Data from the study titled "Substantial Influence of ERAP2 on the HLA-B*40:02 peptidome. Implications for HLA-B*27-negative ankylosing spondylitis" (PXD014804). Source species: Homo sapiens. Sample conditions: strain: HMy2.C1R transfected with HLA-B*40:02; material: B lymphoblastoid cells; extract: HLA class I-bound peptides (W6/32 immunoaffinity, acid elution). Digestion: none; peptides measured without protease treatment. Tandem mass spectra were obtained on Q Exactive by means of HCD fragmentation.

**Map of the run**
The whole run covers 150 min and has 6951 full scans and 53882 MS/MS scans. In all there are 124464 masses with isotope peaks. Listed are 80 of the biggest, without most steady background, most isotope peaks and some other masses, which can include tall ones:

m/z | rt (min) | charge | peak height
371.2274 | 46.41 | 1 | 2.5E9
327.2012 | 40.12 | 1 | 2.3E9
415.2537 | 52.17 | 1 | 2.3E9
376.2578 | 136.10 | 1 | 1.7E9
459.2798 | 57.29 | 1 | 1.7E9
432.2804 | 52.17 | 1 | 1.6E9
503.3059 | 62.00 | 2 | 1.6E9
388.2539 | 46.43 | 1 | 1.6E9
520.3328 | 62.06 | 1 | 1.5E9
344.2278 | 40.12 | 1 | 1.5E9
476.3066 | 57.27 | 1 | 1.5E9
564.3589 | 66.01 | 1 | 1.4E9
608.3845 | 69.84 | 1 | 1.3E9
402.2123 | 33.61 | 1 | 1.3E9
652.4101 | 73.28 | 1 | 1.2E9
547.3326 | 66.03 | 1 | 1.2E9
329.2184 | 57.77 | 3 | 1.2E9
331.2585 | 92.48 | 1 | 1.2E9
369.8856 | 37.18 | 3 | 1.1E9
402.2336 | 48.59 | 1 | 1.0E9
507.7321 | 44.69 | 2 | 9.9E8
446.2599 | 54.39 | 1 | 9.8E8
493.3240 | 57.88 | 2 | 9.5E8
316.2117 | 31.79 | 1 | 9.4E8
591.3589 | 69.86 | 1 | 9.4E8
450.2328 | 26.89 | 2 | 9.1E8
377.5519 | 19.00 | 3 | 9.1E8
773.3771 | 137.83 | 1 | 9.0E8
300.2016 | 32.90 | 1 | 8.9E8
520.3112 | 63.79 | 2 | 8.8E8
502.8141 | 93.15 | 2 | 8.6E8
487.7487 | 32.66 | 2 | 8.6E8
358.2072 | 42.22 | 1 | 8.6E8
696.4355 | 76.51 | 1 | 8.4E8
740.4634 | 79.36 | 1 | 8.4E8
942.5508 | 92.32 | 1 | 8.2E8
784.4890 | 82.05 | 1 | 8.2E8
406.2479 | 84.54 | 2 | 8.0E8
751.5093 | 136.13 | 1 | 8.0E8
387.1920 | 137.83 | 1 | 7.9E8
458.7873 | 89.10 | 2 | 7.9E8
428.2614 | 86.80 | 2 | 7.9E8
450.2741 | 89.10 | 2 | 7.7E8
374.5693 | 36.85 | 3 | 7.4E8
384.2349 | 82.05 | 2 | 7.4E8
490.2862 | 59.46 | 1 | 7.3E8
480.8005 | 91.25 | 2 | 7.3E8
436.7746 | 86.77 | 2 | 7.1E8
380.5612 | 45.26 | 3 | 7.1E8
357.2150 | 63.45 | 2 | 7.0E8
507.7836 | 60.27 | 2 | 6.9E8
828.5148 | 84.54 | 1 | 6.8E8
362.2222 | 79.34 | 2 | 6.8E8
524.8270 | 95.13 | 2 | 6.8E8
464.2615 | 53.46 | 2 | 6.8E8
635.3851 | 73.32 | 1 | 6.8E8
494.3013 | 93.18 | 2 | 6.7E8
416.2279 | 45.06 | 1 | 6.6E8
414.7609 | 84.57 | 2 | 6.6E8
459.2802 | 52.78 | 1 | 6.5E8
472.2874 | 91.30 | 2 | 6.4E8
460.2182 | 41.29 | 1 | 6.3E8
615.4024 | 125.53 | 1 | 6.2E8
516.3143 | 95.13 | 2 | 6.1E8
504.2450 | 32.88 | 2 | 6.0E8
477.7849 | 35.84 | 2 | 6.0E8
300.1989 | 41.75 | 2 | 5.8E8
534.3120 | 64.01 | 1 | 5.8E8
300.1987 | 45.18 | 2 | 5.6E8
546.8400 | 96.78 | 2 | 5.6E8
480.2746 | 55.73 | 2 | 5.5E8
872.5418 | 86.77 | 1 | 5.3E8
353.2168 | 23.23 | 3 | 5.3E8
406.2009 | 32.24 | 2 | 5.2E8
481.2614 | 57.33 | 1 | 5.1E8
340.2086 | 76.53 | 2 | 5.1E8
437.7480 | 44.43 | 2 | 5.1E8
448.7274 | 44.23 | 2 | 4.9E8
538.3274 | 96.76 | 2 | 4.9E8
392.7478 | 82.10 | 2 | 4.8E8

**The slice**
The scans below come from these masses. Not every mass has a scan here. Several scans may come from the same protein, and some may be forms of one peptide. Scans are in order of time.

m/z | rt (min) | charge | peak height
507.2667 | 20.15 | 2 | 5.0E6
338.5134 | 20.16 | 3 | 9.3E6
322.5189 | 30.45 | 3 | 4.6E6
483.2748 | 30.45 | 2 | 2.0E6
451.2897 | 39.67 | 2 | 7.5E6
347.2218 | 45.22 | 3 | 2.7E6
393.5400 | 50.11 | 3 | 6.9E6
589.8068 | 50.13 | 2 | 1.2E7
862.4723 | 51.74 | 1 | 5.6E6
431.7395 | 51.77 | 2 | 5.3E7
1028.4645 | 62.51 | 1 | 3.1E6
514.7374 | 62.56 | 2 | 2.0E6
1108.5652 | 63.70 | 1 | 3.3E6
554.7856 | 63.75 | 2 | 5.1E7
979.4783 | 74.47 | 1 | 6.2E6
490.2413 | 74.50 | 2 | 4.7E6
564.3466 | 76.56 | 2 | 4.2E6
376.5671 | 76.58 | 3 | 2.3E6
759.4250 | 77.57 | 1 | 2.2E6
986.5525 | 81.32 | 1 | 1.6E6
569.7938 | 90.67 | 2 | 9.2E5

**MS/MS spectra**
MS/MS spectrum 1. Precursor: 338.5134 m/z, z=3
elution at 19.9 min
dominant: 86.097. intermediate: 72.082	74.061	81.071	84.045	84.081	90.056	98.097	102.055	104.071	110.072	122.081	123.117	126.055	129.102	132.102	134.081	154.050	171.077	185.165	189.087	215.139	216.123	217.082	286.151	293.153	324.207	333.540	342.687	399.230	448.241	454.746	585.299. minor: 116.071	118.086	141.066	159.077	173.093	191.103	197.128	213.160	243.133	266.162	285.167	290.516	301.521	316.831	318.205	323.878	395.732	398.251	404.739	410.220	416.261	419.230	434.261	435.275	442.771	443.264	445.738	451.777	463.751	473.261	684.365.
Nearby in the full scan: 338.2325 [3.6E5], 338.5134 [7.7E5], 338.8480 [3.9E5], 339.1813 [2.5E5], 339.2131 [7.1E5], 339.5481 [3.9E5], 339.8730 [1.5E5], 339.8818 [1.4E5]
Fragment matches: 90.056 is y1 +A, 191.103 is y2 +T, 448.241 is y4 +KE, 585.299 is y5 +H, 293.153 is y5++, 684.365 is y6 +V, 342.687 is y6++, 399.230 is y7++ +L, 463.751 is y8++ +E, 217.082 is b2 +SE, 173.093 is y2-H2O, 454.746 is y8-H2O++, 189.087 is a2, 72.082 is imm. V, 74.061 is imm. T, 84.045 is imm. E-H2O, 84.081 is imm. K-NH3, 86.097 is imm. L/I, 102.055 is imm. E, 110.072 is imm. H
Call: SELVHKETA, probability 99%
Protein: SH3 domain-binding protein 5 (SH3BP5, O60239)

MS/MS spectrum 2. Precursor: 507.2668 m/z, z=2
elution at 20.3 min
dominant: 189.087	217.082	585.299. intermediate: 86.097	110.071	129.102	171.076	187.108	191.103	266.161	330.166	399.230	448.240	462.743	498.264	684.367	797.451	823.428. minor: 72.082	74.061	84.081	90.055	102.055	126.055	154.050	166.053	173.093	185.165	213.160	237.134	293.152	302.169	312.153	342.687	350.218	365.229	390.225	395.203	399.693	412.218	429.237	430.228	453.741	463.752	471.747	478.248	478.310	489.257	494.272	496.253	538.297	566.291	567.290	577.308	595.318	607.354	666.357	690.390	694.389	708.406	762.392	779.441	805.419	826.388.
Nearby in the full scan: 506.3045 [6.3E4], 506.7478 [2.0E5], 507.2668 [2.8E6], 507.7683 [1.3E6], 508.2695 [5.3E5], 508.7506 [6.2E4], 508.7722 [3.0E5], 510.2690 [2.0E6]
Same neutral mass as scan 1, at another charge and at about the same time. Shared peaks include scan 1's y2, y4, y5, y5++, y6, y6++, y7++ and y8++.
Fragment matches: 90.055 is y1 +A, 191.103 is y2 +T, 448.240 is y4 +KE, 585.299 is y5 +H, 293.152 is y5++, 684.367 is y6 +V, 342.687 is y6++, 797.451 is y7 +L, 399.230 is y7++, 463.752 is y8++ +E, 217.082 is b2 +SE, 330.166 is b3 +L, 429.237 is b4 +V, 566.291 is b5 +H, 694.389 is b6 +K, 823.428 is b7 +E, 412.218 is b7++, 462.743 is b8++ +T, 173.093 is y2-H2O, 430.228 is y4-H2O, 567.290 is y5-H2O, 666.357 is y6-H2O, 779.441 is y7-H2O, 390.225 is y7-H2O++, 312.153 is b3-H2O, 805.419 is b7-H2O, 453.741 is b8-H2O++, 189.087 is a2, 302.169 is a3, 538.297 is a5, 498.264 is prec-H2O++, 185.165 is LV-CO internal, 213.160 is LV internal, 237.134 is VH internal, 266.161 is HK internal, 350.218 is LVH internal, 365.229 is VHK internal, 395.203 is HKE internal, 478.310 is LVHK internal, 494.272 is VHKE internal, 496.253 is HKET internal, 72.082 is imm. V, 74.061 is imm. T, 84.081 is imm. K-NH3, 86.097 is imm. L/I, 102.055 is imm. E, 110.071 is imm. H
Call: SELVHKETA, probability 99%
Protein: SH3 domain-binding protein 5 (SH3BP5, O60239)

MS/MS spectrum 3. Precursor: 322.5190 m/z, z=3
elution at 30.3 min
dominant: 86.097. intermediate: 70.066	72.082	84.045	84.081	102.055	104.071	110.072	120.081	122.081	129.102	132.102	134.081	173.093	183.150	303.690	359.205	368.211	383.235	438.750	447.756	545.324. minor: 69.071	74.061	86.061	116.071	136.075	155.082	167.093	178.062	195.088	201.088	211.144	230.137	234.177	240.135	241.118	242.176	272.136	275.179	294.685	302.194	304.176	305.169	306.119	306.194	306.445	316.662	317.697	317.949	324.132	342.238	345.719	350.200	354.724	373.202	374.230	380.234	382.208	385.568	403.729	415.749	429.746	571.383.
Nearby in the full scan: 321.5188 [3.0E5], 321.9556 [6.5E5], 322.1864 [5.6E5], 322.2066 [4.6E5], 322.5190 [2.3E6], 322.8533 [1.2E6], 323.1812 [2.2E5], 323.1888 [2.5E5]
Fragment matches: 132.102 is y1 +L, 342.238 is y3 +PI, 571.383 is y5 +TK, 354.724 is y6++ +H, 383.235 is y7++ +G, 447.756 is y8++ +E, 201.088 is b2 +AE, 345.719 is y6-H2O++, 374.230 is y7-H2O++, 438.750 is y8-H2O++, 173.093 is a2, 306.119 is EGH-H2O internal, 324.132 is EGH internal, 70.066 is imm. P, 74.061 is imm. T, 84.045 is imm. E-H2O, 84.081 is imm. K-NH3, 86.097 is imm. L/I, 102.055 is imm. E, 110.072 is imm. H
Call: AEGHTKPIL, probability 99%
Protein: Kinesin-like protein KIF21B (KIF21B, O75037)

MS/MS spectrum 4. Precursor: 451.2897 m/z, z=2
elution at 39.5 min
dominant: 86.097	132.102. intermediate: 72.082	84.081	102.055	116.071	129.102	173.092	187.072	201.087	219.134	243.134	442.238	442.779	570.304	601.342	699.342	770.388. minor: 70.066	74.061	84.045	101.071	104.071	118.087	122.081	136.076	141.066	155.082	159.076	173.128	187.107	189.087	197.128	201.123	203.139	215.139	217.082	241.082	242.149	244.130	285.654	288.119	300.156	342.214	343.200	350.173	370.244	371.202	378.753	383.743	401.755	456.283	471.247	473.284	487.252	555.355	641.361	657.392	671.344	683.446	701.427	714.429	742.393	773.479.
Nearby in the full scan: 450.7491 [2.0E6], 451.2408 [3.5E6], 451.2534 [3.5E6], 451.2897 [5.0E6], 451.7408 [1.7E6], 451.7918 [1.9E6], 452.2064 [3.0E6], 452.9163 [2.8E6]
Fragment matches: 118.087 is y1 +V, 219.134 is y2 +T, 773.479 is y7, 244.130 is b2 +KD, 343.200 is b3 +V, 683.446 is b6 +KIV, 201.123 is y2-H2O, 383.743 is b7-H2O++, 442.779 is prec-NH3++, 456.283 is DVKI internal, 72.082 is imm. V, 74.061 is imm. T, 84.081 is imm. K-NH3, 86.097 is imm. L/I
Call: KDVKIVTV, probability 98%
Protein: Coiled-coil domain-containing protein 25 (CCDC25, Q86WR0)

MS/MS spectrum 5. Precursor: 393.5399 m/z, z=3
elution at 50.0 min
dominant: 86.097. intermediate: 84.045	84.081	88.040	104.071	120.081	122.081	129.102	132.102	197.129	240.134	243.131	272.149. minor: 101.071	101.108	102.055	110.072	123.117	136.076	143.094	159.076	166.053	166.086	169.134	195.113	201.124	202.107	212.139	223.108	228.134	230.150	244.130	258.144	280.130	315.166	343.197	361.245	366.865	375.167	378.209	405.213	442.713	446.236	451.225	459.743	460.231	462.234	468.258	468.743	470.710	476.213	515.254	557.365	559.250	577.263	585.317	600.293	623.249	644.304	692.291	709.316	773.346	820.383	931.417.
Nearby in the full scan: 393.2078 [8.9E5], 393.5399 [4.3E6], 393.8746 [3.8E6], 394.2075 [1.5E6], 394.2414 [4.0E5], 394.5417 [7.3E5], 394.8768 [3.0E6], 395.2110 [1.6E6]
Fragment matches: 132.102 is y1 +L, 258.144 is b2 +KE, 405.213 is b3 +F, 462.234 is b4 +G, 577.263 is b5 +D, 692.291 is b6 +D, 820.383 is b7 +K, 460.231 is b8++ +V, 243.131 is y2-NH3, 585.317 is y5-NH3, 240.134 is b2-H2O, 223.108 is b4-NH3++, 559.250 is b5-H2O, 280.130 is b5-H2O++, 451.225 is b8-H2O++, 515.254 is b9-H2O++, 101.108 is a1, 230.150 is a2, 228.134 is VQ internal, 244.130 is DK internal, 343.197 is DKV internal, 84.045 is imm. E-H2O, 84.081 is imm. K-NH3, 86.097 is imm. L/I, 88.040 is imm. D, 101.071 is imm. Q, 102.055 is imm. E, 120.081 is imm. F
Call: KEFGDDKVQL, probability 99%
Protein: Inhibitor of growth protein 4 (ING4, Q9UNL4)

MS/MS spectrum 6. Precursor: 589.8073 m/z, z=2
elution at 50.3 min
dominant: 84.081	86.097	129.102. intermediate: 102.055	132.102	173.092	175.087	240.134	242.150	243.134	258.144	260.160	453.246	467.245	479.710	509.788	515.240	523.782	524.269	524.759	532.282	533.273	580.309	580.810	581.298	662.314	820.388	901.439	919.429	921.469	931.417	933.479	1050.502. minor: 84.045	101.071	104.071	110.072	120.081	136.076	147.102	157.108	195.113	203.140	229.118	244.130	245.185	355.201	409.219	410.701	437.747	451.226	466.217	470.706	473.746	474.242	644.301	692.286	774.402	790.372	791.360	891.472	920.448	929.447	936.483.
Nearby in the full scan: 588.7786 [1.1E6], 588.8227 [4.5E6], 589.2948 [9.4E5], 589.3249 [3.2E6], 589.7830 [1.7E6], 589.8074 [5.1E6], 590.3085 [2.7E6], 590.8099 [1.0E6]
Same neutral mass as scan 5, in a different charge state and at about the same time. The peaks in common include scan 5's b2, b6, b7 and y1.
Fragment matches: 132.102 is y1 +L, 260.160 is y2 +Q, 774.402 is y7, 921.469 is y8 +F, 1050.502 is y9 +E, 258.144 is b2 +KE, 692.286 is b6, 820.388 is b7 +K, 410.701 is b7++, 524.269 is b9++ +VQ, 242.150 is y2-H2O, 243.134 is y2-NH3, 240.134 is b2-H2O, 901.439 is b8-H2O, 451.226 is b8-H2O++, 580.810 is prec-H2O++, 581.298 is prec-NH3++, 84.045 is imm. E-H2O, 84.081 is imm. K-NH3, 86.097 is imm. L/I, 101.071 is imm. Q, 102.055 is imm. E, 120.081 is imm. F
Call: KEFGDDKVQL, probability 99%
Protein: Inhibitor of growth protein 4 (ING4, Q9UNL4)

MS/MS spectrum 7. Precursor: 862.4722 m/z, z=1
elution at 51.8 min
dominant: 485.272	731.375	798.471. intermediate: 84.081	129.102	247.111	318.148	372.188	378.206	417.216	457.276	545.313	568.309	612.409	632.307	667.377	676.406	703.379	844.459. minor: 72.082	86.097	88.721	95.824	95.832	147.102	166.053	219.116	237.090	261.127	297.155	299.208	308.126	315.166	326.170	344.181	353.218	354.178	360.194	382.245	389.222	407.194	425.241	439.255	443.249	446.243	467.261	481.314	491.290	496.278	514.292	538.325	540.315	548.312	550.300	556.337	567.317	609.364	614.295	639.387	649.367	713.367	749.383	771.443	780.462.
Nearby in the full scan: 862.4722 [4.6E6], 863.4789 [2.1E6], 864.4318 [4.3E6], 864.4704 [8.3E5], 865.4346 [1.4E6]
Fragment matches: 378.206 is y3 +M[+15.9949]VL, 491.290 is y4 +I, 548.312 is y5 +G, 676.406 is y6 +K, 315.166 is b3 +GEK, 372.188 is b4 +G, 485.272 is b5 +I, 632.307 is b6 +M[+15.9949], 731.375 is b7 +V, 360.194 is y3-H2O, 612.409 is y6-CH4SO, 354.178 is b4-H2O, 467.261 is b5-H2O, 568.309 is b6-CH4SO, 614.295 is b6-H2O, 667.377 is b7-CH4SO, 713.367 is b7-H2O, 457.276 is a5, 703.379 is a7, 798.471 is prec-CH4SO, 844.459 is prec-H2O, 299.208 is KGI internal, 318.148 is GIM[+15.9949] internal, 417.216 is GIM[+15.9949]V internal, 446.243 is KGIM[+15.9949] internal, 72.082 is imm. V, 84.081 is imm. K-NH3, 86.097 is imm. L/I
Call: GEKGIM[+15.9949]VL, probability 99%
Protein: H/ACA ribonucleoprotein complex subunit 2 (NHP2, Q9NX24)
Probable second peptide in the scan: IETIVAAM[+15.9949] (1+), giving 166.053 is y1, 237.090 is y2, 308.126 is y3, 344.181 is b3, 407.194 is y4, 556.337 is b5

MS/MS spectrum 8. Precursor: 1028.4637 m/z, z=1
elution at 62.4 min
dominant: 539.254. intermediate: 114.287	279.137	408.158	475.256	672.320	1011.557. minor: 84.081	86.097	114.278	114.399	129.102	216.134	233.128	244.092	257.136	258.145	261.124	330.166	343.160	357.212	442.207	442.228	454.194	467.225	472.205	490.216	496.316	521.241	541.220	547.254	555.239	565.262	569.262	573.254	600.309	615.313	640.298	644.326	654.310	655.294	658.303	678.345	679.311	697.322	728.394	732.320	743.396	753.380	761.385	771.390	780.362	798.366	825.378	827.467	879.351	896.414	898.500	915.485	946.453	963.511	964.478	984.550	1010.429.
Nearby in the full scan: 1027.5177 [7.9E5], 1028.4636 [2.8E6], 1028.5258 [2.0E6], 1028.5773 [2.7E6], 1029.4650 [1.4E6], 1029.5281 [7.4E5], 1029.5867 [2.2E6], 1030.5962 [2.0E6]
Fragment matches: 279.137 is y2 +M[+15.9949]L, 442.207 is y3 +Y, 539.254 is y4 +P, 640.298 is y5 +T, 697.322 is y6 +G, 798.366 is y7 +T, 490.216 is b5, 475.256 is y4-CH4SO, 521.241 is y4-H2O, 679.311 is y6-H2O, 780.362 is y7-H2O, 472.205 is b5-H2O, 569.262 is b6-H2O, 732.320 is b7-H2O, 879.351 is b8-H2O, 233.128 is PY-CO internal, 261.124 is PY internal, 408.158 is PYM[+15.9949] internal, 86.097 is imm. L/I
Call: TETGTPYM[+15.9949]L, probability 99%
Protein: Ribonucleoside-diphosphate reductase large subunit (RRM1, P23921)

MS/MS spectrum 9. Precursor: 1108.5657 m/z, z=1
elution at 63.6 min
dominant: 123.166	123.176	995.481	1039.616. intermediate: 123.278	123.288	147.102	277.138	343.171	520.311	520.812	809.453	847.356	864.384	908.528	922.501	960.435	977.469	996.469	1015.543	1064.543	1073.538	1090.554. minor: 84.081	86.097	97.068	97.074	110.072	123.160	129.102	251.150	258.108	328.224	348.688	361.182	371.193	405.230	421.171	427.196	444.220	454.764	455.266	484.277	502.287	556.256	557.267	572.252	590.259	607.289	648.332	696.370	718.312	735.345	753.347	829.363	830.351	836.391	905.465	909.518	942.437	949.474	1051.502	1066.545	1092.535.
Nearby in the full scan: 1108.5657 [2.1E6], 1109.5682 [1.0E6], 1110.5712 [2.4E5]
Fragment matches: 502.287 is y4, 922.501 is y7 +RTY, 343.171 is b3 +GER, 444.220 is b4 +T, 607.289 is b5 +Y, 735.345 is b6 +Q, 864.384 is b7 +E, 977.469 is b8 +L, 484.277 is y4-H2O, 905.465 is y7-NH3, 427.196 is b4-NH3, 590.259 is b5-NH3, 718.312 is b6-NH3, 847.356 is b7-NH3, 960.435 is b8-NH3, 836.391 is a7, 949.474 is a8, 1090.554 is prec-H2O, 371.193 is QEL internal, 421.171 is YQE internal, 86.097 is imm. L/I
Call: GERTYQELL, probability 99%
Protein: H/ACA ribonucleoprotein complex subunit 2 (NHP2, Q9NX24)

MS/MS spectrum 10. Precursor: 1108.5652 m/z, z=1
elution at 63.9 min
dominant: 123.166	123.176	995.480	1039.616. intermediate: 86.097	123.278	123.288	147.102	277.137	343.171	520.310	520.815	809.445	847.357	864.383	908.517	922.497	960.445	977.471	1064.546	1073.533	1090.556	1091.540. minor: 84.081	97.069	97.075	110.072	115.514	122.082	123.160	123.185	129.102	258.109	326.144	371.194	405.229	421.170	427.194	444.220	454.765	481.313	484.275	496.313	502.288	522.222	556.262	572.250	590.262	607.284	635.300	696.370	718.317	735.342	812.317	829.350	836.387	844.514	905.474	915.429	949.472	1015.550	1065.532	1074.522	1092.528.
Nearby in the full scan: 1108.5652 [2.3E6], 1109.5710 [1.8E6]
Same precursor as scan 9 and at about the same time. The peaks in common include that scan's b3, b4, b5, b6, b7, b8, y4 and y7.
Fragment matches: 502.288 is y4, 922.497 is y7 +RTY, 343.171 is b3 +GER, 444.220 is b4 +T, 607.284 is b5 +Y, 735.342 is b6 +Q, 864.383 is b7 +E, 977.471 is b8 +L, 484.275 is y4-H2O, 905.474 is y7-NH3, 427.194 is b4-NH3, 590.262 is b5-NH3, 718.317 is b6-NH3, 847.357 is b7-NH3, 960.445 is b8-NH3, 836.387 is a7, 949.472 is a8, 1090.556 is prec-H2O, 1091.540 is prec-NH3, 371.194 is QEL internal, 421.170 is YQE internal, 522.222 is TYQE internal, 86.097 is imm. L/I
Call: GERTYQELL, probability 99%
Protein: H/ACA ribonucleoprotein complex subunit 2 (NHP2, Q9NX24)

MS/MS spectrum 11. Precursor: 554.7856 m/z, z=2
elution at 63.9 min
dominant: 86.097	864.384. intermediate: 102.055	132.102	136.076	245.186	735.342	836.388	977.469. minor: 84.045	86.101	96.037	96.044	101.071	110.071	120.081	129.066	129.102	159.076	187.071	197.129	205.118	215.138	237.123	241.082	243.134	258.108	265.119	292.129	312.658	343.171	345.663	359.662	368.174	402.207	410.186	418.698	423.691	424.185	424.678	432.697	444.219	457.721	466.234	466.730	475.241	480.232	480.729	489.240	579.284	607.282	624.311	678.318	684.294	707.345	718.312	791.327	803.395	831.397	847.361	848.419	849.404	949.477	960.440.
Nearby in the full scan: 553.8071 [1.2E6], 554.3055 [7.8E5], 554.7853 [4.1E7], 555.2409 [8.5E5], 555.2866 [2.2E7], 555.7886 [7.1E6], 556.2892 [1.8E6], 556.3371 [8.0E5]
The same neutral mass as scan 10, at another charge and at about the same time. Shared peaks include that scan's b3, b4, b5, b6, b7 and b8.
Fragment matches: 132.102 is y1 +L, 245.186 is y2 +L, 187.071 is b2 +GE, 343.171 is b3 +R, 444.219 is b4 +T, 607.282 is b5 +Y, 735.342 is b6 +Q, 368.174 is b6++, 864.384 is b7 +E, 432.697 is b7++, 977.469 is b8 +L, 489.240 is b8++, 718.312 is b6-NH3, 359.662 is b6-NH3++, 847.361 is b7-NH3, 423.691 is b7-H2O++, 424.185 is b7-NH3++, 960.440 is b8-NH3, 480.232 is b8-H2O++, 480.729 is b8-NH3++, 159.076 is a2, 579.284 is a5, 707.345 is a6, 836.388 is a7, 949.477 is a8, 215.138 is EL-CO internal, 237.123 is TY-CO internal, 243.134 is EL internal, 258.108 is QE internal, 265.119 is TY internal, 292.129 is YQ internal, 84.045 is imm. E-H2O, 86.097 is imm. L/I, 101.071 is imm. Q, 102.055 is imm. E, 136.076 is imm. Y
Call: GERTYQELL, probability 99%
Protein: H/ACA ribonucleoprotein complex subunit 2 (NHP2, Q9NX24)

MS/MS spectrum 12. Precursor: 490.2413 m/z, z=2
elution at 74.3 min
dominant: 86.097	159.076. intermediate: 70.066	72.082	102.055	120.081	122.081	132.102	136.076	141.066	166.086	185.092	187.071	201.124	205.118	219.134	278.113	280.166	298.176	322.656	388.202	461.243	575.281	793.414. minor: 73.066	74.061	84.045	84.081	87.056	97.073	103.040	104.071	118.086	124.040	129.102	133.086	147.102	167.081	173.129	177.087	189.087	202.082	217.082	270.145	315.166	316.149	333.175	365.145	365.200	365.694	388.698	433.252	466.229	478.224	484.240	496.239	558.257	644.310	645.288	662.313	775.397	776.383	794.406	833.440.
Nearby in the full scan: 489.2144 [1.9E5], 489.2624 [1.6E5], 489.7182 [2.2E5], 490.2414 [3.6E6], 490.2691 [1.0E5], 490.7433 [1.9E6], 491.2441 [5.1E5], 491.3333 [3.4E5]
Fragment matches: 132.102 is y1 +L, 219.134 is y2 +S, 333.175 is y3 +N, 496.239 is y4 +Y, 793.414 is y7 +PSL, 187.071 is b2 +GE, 484.240 is b5 +PSL, 201.124 is y2-H2O, 315.166 is y3-H2O, 316.149 is y3-NH3, 775.397 is y7-H2O, 776.383 is y7-NH3, 466.229 is b5-H2O, 159.076 is a2, 167.081 is PS-H2O internal, 185.092 is PS internal, 202.082 is NS internal, 278.113 is YN internal, 280.166 is PSL-H2O internal, 298.176 is PSL internal, 365.145 is YNS internal, 461.243 is PSLY internal, 575.281 is PSLYN internal, 662.313 is PSLYNS internal, 70.066 is imm. P, 84.045 is imm. E-H2O, 86.097 is imm. L/I, 87.056 is imm. N, 102.055 is imm. E, 136.076 is imm. Y
Call: GEPSLYNSL, probability 99%
Protein: General transcription factor IIH subunit 2 (GTF2H2, Q13888) (or a close relative)

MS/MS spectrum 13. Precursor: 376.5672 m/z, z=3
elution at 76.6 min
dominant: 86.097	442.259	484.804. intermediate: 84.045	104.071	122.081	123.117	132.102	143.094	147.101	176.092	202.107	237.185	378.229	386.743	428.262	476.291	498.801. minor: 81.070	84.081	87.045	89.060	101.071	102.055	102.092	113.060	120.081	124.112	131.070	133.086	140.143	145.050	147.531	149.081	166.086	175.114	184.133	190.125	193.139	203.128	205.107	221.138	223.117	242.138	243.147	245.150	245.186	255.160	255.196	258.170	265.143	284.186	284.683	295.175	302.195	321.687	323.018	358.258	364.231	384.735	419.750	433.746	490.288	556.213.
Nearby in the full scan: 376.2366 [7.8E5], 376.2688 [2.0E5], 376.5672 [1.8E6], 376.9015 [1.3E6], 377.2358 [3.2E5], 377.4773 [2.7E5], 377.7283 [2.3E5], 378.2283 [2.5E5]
Fragment matches: 132.102 is y1 +L, 245.186 is y2 +L, 265.143 is b4++, 321.687 is b5++ +L, 378.229 is b6++ +L, 442.259 is b7++ +Q, 498.801 is b8++ +L, 433.746 is b7-NH3++, 490.288 is b8-NH3++, 84.045 is imm. E-H2O, 86.097 is imm. L/I, 101.071 is imm. Q, 102.055 is imm. E
Call: RESRLLQLL, probability 98%
Protein: Small ribosomal subunit protein mS34 (MRPS34, P82930)

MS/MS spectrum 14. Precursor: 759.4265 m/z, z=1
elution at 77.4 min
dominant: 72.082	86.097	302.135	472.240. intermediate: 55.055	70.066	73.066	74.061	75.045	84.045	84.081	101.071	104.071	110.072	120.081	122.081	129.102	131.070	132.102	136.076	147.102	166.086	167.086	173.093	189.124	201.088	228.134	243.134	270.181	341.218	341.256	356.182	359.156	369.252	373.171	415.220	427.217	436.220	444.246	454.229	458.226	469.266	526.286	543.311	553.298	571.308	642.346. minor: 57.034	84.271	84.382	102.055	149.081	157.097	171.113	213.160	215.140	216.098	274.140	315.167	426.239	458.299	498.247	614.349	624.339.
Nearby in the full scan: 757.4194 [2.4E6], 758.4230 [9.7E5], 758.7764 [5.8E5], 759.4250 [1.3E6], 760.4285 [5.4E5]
Fragment matches: 189.124 is y2 +AV, 458.299 is y5 +LGV, 302.135 is b3 +SDV, 415.220 is b4 +L, 472.240 is b5 +G, 571.308 is b6 +V, 642.346 is b7 +A, 171.113 is y2-H2O, 270.181 is y3-H2O, 454.229 is b5-H2O, 553.298 is b6-H2O, 624.339 is b7-H2O, 274.140 is a3, 444.246 is a5, 543.311 is a6, 614.349 is a7, 129.102 is GV-CO internal, 157.097 is GV internal, 213.160 is VL internal, 228.134 is GVA internal, 341.218 is LGVA internal, 369.252 is VLGV internal, 72.082 is imm. V, 86.097 is imm. L/I
Call: SDVLGVAV, probability 99%
Protein: Snurportin-1 (SNUPN, O95149)

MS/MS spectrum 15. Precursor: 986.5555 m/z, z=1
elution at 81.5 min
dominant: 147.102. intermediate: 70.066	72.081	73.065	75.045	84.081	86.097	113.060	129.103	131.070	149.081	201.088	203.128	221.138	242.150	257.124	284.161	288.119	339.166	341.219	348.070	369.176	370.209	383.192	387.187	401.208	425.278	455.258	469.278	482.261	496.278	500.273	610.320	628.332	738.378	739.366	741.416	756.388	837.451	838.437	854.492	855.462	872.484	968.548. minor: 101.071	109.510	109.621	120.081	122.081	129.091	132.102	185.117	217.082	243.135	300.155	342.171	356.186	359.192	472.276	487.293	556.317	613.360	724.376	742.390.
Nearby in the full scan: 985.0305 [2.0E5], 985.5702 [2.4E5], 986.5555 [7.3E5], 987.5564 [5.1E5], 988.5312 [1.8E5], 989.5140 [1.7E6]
Fragment matches: 132.102 is y1 +L, 217.082 is b2 +SE, 288.119 is b3 +A, 387.187 is b4 +V, 500.273 is b5 +L, 628.332 is b6 +Q, 756.388 is b7 +Q, 855.462 is b8 +V, 341.219 is y3-H2O, 469.278 is y4-H2O, 369.176 is b4-H2O, 482.261 is b5-H2O, 610.320 is b6-H2O, 738.378 is b7-H2O, 739.366 is b7-NH3, 837.451 is b8-H2O, 838.437 is b8-NH3, 359.192 is a4, 472.276 is a5, 968.548 is prec-H2O, 300.155 is EAV internal, 370.209 is LQQ internal, 72.081 is imm. V, 86.097 is imm. L/I, 101.071 is imm. Q
Call: SEAVLQQVL, probability 98%
Protein: CST complex subunit STN1 (STN1, Q9H668)

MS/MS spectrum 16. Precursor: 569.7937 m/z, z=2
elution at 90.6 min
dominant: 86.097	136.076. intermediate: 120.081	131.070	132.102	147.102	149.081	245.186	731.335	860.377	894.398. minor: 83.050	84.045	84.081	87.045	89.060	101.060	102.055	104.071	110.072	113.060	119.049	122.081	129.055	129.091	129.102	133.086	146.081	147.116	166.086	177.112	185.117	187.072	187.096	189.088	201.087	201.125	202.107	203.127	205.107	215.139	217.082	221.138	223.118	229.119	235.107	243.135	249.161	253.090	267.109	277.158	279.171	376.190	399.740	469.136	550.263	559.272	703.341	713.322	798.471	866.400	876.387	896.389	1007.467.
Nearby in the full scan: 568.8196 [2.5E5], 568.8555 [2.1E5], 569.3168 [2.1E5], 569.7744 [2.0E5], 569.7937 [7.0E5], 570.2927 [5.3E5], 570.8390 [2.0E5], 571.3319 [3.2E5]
Fragment matches: 132.102 is y1 +L, 245.186 is y2 +L, 267.109 is b2 +HE, 731.335 is b6, 894.398 is b7 +Y, 550.263 is b5-H2O, 713.322 is b6-H2O, 876.387 is b7-H2O, 703.341 is a6, 866.400 is a7, 189.088 is TS internal, 84.045 is imm. E-H2O, 86.097 is imm. L/I, 102.055 is imm. E, 110.072 is imm. H, 136.076 is imm. Y
Call: HETSLYYLL, probability 99%
Protein: Protein CLEC16A (CLEC16A, Q2KHT3)

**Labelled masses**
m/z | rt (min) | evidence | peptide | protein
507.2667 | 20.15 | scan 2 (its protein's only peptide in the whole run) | SELVHKETA | SH3BP5 (rests on one peptide)
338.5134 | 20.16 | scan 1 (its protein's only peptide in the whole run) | SELVHKETA | SH3BP5 (rests on one peptide)
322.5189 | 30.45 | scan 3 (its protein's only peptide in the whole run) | AEGHTKPIL | KIF21B (rests on one peptide)
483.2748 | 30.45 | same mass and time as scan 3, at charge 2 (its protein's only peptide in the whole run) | AEGHTKPIL | KIF21B (rests on one peptide)
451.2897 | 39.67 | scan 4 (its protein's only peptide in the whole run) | KDVKIVTV | CCDC25 (rests on one peptide)
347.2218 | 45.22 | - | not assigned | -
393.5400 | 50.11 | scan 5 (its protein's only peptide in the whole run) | KEFGDDKVQL | ING4 (rests on one peptide)
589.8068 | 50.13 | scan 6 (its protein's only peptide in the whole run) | KEFGDDKVQL | ING4 (rests on one peptide)
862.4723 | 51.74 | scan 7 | GEKGIM[+15.9949]VL | NHP2
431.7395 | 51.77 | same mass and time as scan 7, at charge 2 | GEKGIM[+15.9949]VL | NHP2
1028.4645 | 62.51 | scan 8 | TETGTPYM[+15.9949]L | RRM1
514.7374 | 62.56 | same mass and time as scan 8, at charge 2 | TETGTPYM[+15.9949]L | RRM1
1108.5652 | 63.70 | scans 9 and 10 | GERTYQELL | NHP2
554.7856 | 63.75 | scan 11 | GERTYQELL | NHP2
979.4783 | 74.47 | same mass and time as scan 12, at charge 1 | GEPSLYNSL | GTF2H2 (or a close relative)
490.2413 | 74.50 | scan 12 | GEPSLYNSL | GTF2H2 (or a close relative)
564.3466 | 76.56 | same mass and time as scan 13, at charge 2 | RESRLLQLL | MRPS34
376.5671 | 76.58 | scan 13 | RESRLLQLL | MRPS34
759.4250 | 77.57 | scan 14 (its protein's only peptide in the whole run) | SDVLGVAV | SNUPN (rests on one peptide)
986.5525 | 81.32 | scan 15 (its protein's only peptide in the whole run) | SEAVLQQVL | STN1 (rests on one peptide)
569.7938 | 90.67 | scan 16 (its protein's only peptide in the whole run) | HETSLYYLL | CLEC16A (rests on one peptide)

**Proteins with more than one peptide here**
- Scans 7, 9, 10 and 11: 2 peptides of H/ACA ribonucleoprotein complex subunit 2 (NHP2, Q9NX24). These scans cover residues 20-28 and 74-81 of its 153 residues.